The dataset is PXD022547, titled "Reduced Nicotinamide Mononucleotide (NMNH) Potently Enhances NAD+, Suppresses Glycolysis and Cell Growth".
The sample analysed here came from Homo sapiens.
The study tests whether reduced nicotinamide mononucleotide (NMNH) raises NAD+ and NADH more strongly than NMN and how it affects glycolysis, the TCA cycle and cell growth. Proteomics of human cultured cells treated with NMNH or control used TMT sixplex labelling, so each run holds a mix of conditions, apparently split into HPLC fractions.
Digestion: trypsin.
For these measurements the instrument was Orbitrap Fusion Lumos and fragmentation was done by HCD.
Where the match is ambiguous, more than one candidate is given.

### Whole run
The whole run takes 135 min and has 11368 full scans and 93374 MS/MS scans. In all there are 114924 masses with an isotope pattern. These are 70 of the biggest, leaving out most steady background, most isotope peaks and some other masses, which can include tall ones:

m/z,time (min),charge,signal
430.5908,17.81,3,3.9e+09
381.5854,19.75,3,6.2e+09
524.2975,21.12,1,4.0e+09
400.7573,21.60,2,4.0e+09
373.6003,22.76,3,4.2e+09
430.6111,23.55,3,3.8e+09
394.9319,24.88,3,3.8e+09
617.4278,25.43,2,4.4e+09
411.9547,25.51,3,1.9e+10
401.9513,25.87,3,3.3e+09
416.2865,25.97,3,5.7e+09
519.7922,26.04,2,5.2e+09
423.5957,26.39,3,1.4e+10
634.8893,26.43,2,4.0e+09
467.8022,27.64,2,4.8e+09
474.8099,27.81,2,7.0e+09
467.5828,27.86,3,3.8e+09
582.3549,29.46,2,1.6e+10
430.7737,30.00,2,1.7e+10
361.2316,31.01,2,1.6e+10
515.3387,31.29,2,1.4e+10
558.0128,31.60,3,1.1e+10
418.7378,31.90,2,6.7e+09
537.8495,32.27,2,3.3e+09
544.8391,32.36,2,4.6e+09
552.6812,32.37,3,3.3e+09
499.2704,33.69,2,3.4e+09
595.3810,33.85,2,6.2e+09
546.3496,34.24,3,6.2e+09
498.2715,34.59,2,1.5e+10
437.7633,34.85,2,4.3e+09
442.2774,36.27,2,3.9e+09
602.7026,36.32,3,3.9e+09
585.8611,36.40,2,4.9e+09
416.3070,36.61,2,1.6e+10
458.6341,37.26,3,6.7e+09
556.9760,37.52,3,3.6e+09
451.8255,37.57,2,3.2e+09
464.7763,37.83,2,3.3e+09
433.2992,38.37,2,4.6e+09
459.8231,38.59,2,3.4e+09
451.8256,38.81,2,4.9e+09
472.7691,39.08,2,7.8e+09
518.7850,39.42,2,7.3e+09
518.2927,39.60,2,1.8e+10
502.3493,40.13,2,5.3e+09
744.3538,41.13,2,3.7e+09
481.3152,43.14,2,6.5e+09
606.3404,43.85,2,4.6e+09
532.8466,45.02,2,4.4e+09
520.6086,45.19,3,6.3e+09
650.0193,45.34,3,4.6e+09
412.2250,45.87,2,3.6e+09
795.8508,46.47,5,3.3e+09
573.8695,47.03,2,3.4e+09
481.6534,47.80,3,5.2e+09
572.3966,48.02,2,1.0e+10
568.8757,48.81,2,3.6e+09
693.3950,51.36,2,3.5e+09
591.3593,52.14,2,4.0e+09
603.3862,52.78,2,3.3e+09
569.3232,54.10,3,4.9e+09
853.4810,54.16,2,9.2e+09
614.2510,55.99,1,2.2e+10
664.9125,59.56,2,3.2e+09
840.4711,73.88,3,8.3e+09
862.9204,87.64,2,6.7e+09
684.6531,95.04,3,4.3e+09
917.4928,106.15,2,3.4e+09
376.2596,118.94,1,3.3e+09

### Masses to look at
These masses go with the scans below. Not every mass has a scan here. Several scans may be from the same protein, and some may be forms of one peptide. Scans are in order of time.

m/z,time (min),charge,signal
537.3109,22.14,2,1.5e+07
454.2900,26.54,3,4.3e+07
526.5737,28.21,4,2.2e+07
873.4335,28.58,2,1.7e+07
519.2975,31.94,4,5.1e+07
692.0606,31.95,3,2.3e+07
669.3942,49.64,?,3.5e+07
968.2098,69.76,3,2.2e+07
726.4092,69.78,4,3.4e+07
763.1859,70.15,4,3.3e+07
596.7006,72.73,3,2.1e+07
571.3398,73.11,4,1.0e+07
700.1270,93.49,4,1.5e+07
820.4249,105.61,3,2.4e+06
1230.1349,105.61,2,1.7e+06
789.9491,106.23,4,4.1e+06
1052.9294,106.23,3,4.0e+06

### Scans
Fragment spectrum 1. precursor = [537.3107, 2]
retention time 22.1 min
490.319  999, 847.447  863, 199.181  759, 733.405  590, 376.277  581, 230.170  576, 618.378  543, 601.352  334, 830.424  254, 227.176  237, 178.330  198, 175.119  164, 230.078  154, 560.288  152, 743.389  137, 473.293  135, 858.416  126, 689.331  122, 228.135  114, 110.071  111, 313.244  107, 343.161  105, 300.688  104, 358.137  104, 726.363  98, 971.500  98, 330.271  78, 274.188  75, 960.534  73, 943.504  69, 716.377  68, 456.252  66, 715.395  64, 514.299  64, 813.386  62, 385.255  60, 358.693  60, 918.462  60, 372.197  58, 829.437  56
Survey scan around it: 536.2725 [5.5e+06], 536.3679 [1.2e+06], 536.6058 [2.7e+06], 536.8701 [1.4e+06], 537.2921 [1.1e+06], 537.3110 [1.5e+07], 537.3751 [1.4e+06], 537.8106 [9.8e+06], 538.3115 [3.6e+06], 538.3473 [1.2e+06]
Match: ILNDQNK(+229.16), probability 99%
From: Kinectin (KTN1, Q86UP2)
Fragment annotation:
490.319,y2
847.447,y5
199.181,a2
733.405,y4
376.277,y1
230.170,tag ion
618.378,y3
601.352,y3-NH3
830.424,y5-NH3
227.176,b2
230.078,ND internal
473.293,y2-NH3
228.135,LN internal
343.161,LND internal
358.137,NDQ internal
960.534,y6
943.504,y6-NH3
716.377,y4-NH3
715.395,y4-H2O
358.693,y4-NH3^2
829.437,y5-H2O

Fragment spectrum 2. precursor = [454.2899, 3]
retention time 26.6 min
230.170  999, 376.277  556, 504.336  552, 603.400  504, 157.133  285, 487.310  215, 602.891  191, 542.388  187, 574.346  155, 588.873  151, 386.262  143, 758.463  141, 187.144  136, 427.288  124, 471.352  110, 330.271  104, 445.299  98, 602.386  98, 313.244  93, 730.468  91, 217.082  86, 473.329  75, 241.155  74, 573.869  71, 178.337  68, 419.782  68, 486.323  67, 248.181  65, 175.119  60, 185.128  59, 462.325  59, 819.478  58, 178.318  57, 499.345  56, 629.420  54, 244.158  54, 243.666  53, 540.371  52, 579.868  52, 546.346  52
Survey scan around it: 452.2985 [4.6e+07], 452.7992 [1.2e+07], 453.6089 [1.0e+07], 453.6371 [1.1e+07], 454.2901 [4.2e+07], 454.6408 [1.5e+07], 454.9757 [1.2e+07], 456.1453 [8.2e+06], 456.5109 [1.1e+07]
Match: ALK(+229.16)SEVQK(+229.16), probability 99%
From: Kinectin (KTN1, Q86UP2)
Fragment annotation:
230.170,tag ion
376.277,y1
504.336,y2
603.400,y3
157.133,a2
487.310,y2-NH3
542.388,b3
588.873,y6^2
758.463,b5
427.288,K(+229.16)S-H2O internal
471.352,LK(+229.16) internal
445.299,K(+229.16)S internal
730.468,a5
217.082,SE internal
486.323,y2-H2O
185.128,b2
819.478,y5
629.420,b4
244.158,y2-NH3^2
579.868,y6-H2O^2

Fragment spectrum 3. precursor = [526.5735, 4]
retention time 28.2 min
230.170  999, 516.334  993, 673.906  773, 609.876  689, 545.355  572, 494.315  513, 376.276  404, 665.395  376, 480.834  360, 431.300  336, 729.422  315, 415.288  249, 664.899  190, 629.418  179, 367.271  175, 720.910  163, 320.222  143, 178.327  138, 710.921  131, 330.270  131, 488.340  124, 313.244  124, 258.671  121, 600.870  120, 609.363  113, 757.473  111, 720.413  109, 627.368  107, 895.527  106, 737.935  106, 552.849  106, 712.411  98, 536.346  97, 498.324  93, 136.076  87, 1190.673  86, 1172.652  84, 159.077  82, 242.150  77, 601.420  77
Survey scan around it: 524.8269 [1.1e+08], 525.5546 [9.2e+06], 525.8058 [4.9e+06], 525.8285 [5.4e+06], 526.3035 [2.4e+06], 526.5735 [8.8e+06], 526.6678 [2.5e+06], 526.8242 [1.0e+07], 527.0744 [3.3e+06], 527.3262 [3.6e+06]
Match: TGK(+229.16)LQQEEVQK(+229.16)K(+229.16), probability 99%
From: Kinectin (KTN1, Q86UP2)
Fragment annotation:
230.170,tag ion
516.334,b3
673.906,y7^2
609.876,y6^2
545.355,y5^2
376.276,y1
665.395,y7-NH3^2
480.834,y4^2
431.300,y3^2
729.422,y8-NH3^2
415.288,GK(+229.16) internal
664.899,y7-H2O^2
629.418,b4
367.271,y2^2
488.340,a3
258.671,b3^2
600.870,y6-H2O^2
757.473,b5
737.935,y8^2
536.346,y5-H2O^2
498.324,b3-H2O
159.077,b2
242.150,LQ internal
601.420,a4

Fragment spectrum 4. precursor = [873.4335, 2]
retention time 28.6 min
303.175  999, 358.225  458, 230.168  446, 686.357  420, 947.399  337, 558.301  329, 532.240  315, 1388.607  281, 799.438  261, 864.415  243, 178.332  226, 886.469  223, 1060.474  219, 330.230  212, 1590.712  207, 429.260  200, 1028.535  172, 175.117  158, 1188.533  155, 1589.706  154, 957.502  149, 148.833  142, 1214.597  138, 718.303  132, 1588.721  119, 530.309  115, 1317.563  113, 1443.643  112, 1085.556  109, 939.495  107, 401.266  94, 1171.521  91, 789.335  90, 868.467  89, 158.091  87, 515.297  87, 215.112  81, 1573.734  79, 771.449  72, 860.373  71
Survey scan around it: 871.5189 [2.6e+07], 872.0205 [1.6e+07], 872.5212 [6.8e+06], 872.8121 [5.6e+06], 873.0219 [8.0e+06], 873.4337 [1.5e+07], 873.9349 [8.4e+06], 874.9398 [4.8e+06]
Match: (+229.16)-QAEQLSAAGEGGDAGR, probability 99%
From: RNA-binding protein PNO1 (PNO1, Q9NRX1)
Fragment annotation:
303.175,y3
358.225,b1
230.168,tag ion
686.357,b4
947.399,y11
558.301,b3
532.240,y6
1388.607,y15
799.438,b5
864.415,prec-H2O^2
886.469,b6
1060.474,y12
330.230,a1
429.260,b2
1028.535,b8
175.117,y1
1188.533,y13
957.502,b7
1214.597,b10
718.303,y8
530.309,a3
1085.556,b9
939.495,b7-H2O
401.266,a2
1171.521,y13-NH3
789.335,y9
868.467,b6-H2O
158.091,y1-NH3
215.112,y2-NH3
771.449,a5
860.373,y10

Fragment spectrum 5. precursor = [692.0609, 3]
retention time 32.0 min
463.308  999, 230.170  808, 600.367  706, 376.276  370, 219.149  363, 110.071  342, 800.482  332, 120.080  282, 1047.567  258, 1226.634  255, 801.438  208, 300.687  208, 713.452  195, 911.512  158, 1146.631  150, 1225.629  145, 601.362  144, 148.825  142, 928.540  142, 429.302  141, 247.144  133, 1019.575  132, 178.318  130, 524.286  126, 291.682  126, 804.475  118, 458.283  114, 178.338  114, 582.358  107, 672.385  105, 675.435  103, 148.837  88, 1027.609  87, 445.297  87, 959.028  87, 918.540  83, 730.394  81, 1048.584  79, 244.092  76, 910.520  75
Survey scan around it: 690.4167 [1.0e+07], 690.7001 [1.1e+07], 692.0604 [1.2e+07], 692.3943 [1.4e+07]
Match: FVAK(+229.16)ENEVQSLHSK(+229.16), probability 99%
From: Kinectin (KTN1, Q86UP2)
Fragment annotation:
463.308,y2
230.170,tag ion
600.367,y3
376.276,y1
219.149,a2
110.071,imm H
800.482,y5
120.080,imm F
1047.567,b7
300.687,y3^2
713.452,y4
911.512,y6-NH3
1146.631,b8
928.540,y6
429.302,AK(+229.16) internal
247.144,b2
1019.575,a7
524.286,b7^2
291.682,y3-H2O^2
804.475,b5
582.358,y3-H2O
672.385,AK(+229.16)EN internal
675.435,b4
1027.609,y7
445.297,y2-H2O
730.394,K(+229.16)ENE internal
244.092,EN internal

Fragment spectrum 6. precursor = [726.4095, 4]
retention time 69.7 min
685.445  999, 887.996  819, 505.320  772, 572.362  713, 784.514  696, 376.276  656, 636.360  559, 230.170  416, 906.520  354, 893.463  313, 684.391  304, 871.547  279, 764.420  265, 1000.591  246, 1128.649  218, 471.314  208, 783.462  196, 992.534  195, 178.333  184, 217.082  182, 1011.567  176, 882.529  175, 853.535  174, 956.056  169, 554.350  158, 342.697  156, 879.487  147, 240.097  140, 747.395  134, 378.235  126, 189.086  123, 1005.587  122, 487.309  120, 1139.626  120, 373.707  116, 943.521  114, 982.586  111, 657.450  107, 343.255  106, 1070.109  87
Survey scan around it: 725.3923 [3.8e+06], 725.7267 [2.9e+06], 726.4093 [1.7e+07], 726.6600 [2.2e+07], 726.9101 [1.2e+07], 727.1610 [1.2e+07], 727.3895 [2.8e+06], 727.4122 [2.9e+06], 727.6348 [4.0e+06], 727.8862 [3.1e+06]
Match: (+229.16)-LQTLVSEQPNK(+229.16)DVVEQMEK(+229.16), probability 99%
From: Kinectin (KTN1, Q86UP2)
Fragment annotation:
685.445,b4
887.996,y11^2
505.320,y2
572.362,b3
784.514,b5
376.276,y1
636.360,y3
230.170,tag ion
906.520,b12^2
893.463,y5
684.391,PNK(+229.16)D internal
871.547,b6
764.420,y4
1000.591,b7
1128.649,b8
471.314,b2
783.462,PNK(+229.16)DV internal
992.534,y6
217.082,SE internal
882.529,PNK(+229.16)DVV internal
853.535,b6-H2O
956.056,b13^2
554.350,b3-H2O
879.487,y11-NH3^2
747.395,y4-NH3
189.086,SE-CO internal
1005.587,b14^2
487.309,y2-H2O
373.707,y4-H2O^2
982.586,b7-H2O
657.450,a4
343.255,b1
1070.109,b15^2

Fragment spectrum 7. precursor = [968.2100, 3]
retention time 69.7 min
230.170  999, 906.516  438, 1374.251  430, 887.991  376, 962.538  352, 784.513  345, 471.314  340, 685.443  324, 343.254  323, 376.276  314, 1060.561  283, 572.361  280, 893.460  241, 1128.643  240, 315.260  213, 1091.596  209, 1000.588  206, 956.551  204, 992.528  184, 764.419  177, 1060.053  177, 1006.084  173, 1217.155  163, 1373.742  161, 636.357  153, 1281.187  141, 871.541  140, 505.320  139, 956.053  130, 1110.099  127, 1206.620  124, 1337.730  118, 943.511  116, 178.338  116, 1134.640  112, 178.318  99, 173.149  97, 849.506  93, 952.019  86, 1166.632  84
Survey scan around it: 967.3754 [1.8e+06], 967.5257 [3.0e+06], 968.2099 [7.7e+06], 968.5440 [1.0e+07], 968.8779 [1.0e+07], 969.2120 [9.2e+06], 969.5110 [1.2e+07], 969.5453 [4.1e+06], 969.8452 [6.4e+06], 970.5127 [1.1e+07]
The same neutral mass as scan 6, in a different charge state and at about the same time. The peaks in common include that scan's b13^2, y1, y2, y3, y4, y5, y6 and y11^2.
Match: (+229.16)-LQTLVSEQPNK(+229.16)DVVEQMEK(+229.16), probability 99%
From: Kinectin (KTN1, Q86UP2)
Fragment annotation:
230.170,tag ion
906.516,b12^2
887.991,y11^2
962.538,prec-NH3^3
784.513,b5
471.314,b2
685.443,b4
343.254,b1
376.276,y1
1060.561,y14^2 iso1
572.361,b3
893.460,y5
1128.643,b8
315.260,a1
1091.596,y7
1000.588,b7
956.551,b13^2 iso1
992.528,y6
764.419,y4
1060.053,y14^2
636.357,y3
871.541,b6
505.320,y2
956.053,b13^2
1206.620,y8
943.511,y12-NH3^2
952.019,y12^2

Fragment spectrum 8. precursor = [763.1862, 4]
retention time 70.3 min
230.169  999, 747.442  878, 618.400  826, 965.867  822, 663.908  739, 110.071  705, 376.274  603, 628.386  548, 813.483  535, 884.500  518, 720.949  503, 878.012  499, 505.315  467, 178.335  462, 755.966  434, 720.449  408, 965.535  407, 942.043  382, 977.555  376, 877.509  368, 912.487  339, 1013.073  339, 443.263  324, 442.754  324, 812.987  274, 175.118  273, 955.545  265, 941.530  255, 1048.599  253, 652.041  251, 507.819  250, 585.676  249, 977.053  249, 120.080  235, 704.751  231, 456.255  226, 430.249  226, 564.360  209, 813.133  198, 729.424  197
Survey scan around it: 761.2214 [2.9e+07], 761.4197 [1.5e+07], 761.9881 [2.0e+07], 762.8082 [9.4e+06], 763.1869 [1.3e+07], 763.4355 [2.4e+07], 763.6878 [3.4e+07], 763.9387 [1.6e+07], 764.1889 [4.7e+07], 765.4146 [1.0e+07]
Match: (+229.16)-AEVQK(+229.16)LQALANEQAAAAHELEK(+229.16), probability 99%
From: Kinectin (KTN1, Q86UP2)
Fragment annotation:
230.169,tag ion
747.442,y4
618.400,y3
663.908,b8^2
110.071,imm H
376.274,y1
628.386,b7^2
813.483,b11^2 iso1
884.500,y5
720.949,b9^2 iso1
878.012,b12^2 iso1
505.315,y2
755.966,b10^2
720.449,b9^2
977.555,b14^2 iso1
877.509,b12^2
442.754,y5^2
812.987,b11^2
955.545,y6
941.530,b13^2
507.819,b5^2
977.053,b14^2
430.249,b2
564.360,b6^2
729.424,y4-H2O

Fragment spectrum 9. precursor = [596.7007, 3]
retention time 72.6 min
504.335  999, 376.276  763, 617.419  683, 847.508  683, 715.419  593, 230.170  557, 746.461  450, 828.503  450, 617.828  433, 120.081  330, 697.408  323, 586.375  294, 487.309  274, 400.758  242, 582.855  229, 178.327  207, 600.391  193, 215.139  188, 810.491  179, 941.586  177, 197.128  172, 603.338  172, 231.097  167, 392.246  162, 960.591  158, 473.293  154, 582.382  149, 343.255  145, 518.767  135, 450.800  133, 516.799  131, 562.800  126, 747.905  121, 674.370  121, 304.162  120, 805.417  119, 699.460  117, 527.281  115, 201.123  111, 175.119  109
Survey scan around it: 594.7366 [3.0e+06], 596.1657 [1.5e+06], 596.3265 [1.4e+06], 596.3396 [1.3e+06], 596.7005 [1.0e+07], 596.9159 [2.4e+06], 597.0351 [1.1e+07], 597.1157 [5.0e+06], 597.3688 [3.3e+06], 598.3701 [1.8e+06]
Match: ELK(+229.16)DLLTELQK(+229.16), probability 99%
From: Kinectin (KTN1, Q86UP2)
Fragment annotation:
504.335,y2
376.276,y1
617.419,y3
847.508,y5
715.419,b4
230.170,tag ion
746.461,y4
828.503,b5
697.408,b4-H2O
586.375,LK(+229.16)D internal
487.309,y2-NH3
600.391,b3
215.139,a2
810.491,b5-H2O
941.586,b6
231.097,TE internal
960.591,y6
473.293,K(+229.16)D internal
582.382,b3-H2O
699.460,LK(+229.16)DL internal

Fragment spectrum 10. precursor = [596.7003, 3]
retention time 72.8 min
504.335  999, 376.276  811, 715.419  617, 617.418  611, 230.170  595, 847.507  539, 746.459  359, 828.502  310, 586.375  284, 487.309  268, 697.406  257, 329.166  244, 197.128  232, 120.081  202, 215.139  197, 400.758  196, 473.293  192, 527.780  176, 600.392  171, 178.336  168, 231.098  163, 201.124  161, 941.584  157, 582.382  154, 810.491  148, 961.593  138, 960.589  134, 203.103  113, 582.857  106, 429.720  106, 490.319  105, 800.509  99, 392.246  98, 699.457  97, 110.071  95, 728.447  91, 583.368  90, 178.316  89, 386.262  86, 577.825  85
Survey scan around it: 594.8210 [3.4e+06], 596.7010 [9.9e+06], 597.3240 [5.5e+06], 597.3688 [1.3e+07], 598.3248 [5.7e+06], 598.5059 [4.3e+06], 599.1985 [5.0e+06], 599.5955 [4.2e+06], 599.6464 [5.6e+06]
Same precursor as scan 9 and at about the same time. The peaks in common include that scan's b5, b6, y1, y2, y3, y4, y5 and y6.
Match: ELK(+229.16)DLLTELQK(+229.16), probability 99%
From: Kinectin (KTN1, Q86UP2)
Fragment annotation:
504.335,y2
376.276,y1
715.419,b4
617.418,y3
230.170,tag ion
847.507,y5
746.459,y4
828.502,b5
586.375,LK(+229.16)D internal
487.309,y2-NH3
697.406,b4-H2O
215.139,a2
473.293,K(+229.16)D internal
600.392,b3
231.098,TE internal
941.584,b6
582.382,b3-H2O
810.491,b5-H2O
961.593,y6 iso1
960.589,y6
203.103,TE-CO internal
800.509,a5
699.457,LK(+229.16)DL internal
728.447,y4-H2O
583.368,b3-NH3
577.825,b8-NH3^2

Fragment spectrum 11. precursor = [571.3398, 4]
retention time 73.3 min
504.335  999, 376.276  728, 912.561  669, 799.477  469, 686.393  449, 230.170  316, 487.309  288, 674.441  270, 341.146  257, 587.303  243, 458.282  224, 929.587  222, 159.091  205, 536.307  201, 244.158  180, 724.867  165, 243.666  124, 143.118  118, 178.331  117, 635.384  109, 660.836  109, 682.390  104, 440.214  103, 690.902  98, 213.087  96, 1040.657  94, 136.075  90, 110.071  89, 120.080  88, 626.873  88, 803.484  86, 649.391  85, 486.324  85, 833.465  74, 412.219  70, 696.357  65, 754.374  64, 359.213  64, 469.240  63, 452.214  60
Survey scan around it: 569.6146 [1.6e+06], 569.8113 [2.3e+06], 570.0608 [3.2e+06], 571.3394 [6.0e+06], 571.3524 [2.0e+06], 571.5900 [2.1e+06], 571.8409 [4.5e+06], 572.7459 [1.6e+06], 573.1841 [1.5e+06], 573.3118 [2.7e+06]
Match: EVIDLLK(+229.16)PDQVEGIQK(+229.16), probability 99%
From: Kinectin (KTN1, Q86UP2)
Fragment annotation:
504.335,y2
376.276,y1
230.170,tag ion
487.309,y2-NH3
674.441,y4
341.146,PDQ internal
244.158,y2-NH3^2
682.390,b10-NH3^2
440.214,PDQV internal
690.902,b10^2
1040.657,b7
626.873,b9^2
803.484,y5
486.324,y2-H2O
833.465,b13^2

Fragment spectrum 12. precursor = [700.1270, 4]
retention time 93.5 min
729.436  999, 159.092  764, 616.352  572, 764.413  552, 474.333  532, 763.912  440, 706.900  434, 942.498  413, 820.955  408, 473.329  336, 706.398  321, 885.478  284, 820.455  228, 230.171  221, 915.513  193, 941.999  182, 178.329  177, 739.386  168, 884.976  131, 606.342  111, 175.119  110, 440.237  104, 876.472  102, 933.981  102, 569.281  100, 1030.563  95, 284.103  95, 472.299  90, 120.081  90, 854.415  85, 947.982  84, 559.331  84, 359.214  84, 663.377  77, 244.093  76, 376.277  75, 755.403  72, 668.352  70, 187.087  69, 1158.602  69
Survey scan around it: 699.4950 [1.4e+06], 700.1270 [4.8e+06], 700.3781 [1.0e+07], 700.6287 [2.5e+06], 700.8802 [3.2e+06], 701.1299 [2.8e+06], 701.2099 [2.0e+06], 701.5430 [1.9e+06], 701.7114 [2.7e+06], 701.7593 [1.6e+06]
Match: (+229.16)-EISGLWNELDSLK(+229.16)DAVEHQR, probability 99%
From: Kinectin (KTN1, Q86UP2)
Fragment annotation:
729.436,b5
159.092,imm W
616.352,b4
764.413,y11^2 iso1
763.912,y11^2
706.900,y10^2 iso1
820.955,y12^2 iso1
706.398,y10^2
820.455,y12^2
230.171,tag ion
915.513,b6
941.999,y14^2
739.386,y6
884.976,y13^2
606.342,y8^2
175.119,y1
440.237,y3
569.281,y4
472.299,b2
854.415,y7
559.331,b3
359.214,b1
244.093,NE internal
755.403,y11-NH3^2
668.352,y5
1158.602,b8

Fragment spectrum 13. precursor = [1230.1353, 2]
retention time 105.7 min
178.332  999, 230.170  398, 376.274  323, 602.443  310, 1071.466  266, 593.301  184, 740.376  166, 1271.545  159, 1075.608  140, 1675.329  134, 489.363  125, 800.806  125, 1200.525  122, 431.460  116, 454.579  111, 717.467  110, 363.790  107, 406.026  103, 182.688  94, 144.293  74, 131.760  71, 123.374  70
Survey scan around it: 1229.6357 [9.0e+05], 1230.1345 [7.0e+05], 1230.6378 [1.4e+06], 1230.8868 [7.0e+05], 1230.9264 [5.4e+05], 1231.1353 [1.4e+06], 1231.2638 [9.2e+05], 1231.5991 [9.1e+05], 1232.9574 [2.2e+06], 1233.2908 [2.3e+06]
Match: (+229.16)-TMMFSEDEALC(+57.02)VVDLLK(+229.16), probability 99%
From: Kinectin (KTN1, Q86UP2)
Fragment annotation:
230.170,tag ion
376.274,y1
602.443,y3
1071.466,b7
593.301,b3
740.376,b4
1271.545,b9
489.363,y2
1200.525,b8
717.467,y4

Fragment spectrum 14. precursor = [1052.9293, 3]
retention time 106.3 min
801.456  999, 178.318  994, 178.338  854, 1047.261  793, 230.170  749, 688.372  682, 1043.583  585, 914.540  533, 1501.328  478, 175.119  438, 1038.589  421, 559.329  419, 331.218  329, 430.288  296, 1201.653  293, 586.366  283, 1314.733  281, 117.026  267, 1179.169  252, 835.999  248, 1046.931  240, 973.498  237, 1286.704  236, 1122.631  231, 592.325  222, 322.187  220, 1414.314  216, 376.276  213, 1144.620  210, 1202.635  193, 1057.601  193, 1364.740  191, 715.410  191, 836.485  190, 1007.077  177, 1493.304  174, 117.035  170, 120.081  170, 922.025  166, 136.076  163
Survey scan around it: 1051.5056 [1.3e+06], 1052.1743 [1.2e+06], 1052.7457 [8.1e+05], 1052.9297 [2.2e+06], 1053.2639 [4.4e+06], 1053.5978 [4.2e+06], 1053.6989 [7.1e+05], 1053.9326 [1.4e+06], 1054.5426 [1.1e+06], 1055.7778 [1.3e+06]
Match: (+229.16)-TVEELLETGLIQVATK(+229.16)EEELNAIR, probability 99%
From: Kinectin (KTN1, Q86UP2)
Fragment annotation:
801.456,b5
1047.261,prec-NH3^3
230.170,tag ion
688.372,b4
1043.583,b7
914.540,b6
175.119,y1
559.329,b3
331.218,b1
430.288,b2
1201.653,b9
586.366,y5
1314.733,b10
1046.931,prec-H2O^3
973.498,y8
1144.620,b8
1057.601,y17^2
715.410,y6
1007.077,y16^2
922.025,y14^2

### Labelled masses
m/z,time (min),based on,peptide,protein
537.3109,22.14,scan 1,ILNDQNK(+229.16),KTN1
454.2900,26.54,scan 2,ALK(+229.16)SEVQK(+229.16),KTN1
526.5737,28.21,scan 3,TGK(+229.16)LQQEEVQK(+229.16)K(+229.16),KTN1
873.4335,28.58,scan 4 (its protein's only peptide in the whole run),(+229.16)-QAEQLSAAGEGGDAGR,PNO1 (rests on one peptide)
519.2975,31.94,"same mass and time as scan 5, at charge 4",FVAK(+229.16)ENEVQSLHSK(+229.16),KTN1
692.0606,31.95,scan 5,FVAK(+229.16)ENEVQSLHSK(+229.16),KTN1
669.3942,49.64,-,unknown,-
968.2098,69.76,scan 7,(+229.16)-LQTLVSEQPNK(+229.16)DVVEQMEK(+229.16),KTN1
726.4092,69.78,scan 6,(+229.16)-LQTLVSEQPNK(+229.16)DVVEQMEK(+229.16),KTN1
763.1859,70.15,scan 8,(+229.16)-AEVQK(+229.16)LQALANEQAAAAHELEK(+229.16),KTN1
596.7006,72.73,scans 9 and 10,ELK(+229.16)DLLTELQK(+229.16),KTN1
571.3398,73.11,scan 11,EVIDLLK(+229.16)PDQVEGIQK(+229.16),KTN1
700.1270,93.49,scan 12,(+229.16)-EISGLWNELDSLK(+229.16)DAVEHQR,KTN1
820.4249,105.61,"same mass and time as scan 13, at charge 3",(+229.16)-TMMFSEDEALC(+57.02)VVDLLK(+229.16),KTN1
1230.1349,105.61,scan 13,(+229.16)-TMMFSEDEALC(+57.02)VVDLLK(+229.16),KTN1
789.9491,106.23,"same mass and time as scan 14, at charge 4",(+229.16)-TVEELLETGLIQVATK(+229.16)EEELNAIR,KTN1
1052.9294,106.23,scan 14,(+229.16)-TVEELLETGLIQVATK(+229.16)EEELNAIR,KTN1

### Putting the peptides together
- Scans 1, 2, 3, 5, 6, 7, 8, 9, 10, 11, 12, 13 and 14: 11 peptides of Kinectin (KTN1, Q86UP2). These scans cover residues 250-265, 293-309, 466-477, 522-535, 649-670, 702-735, 746-769, 1007-1026 and 1229-1239 of its 1357 residues.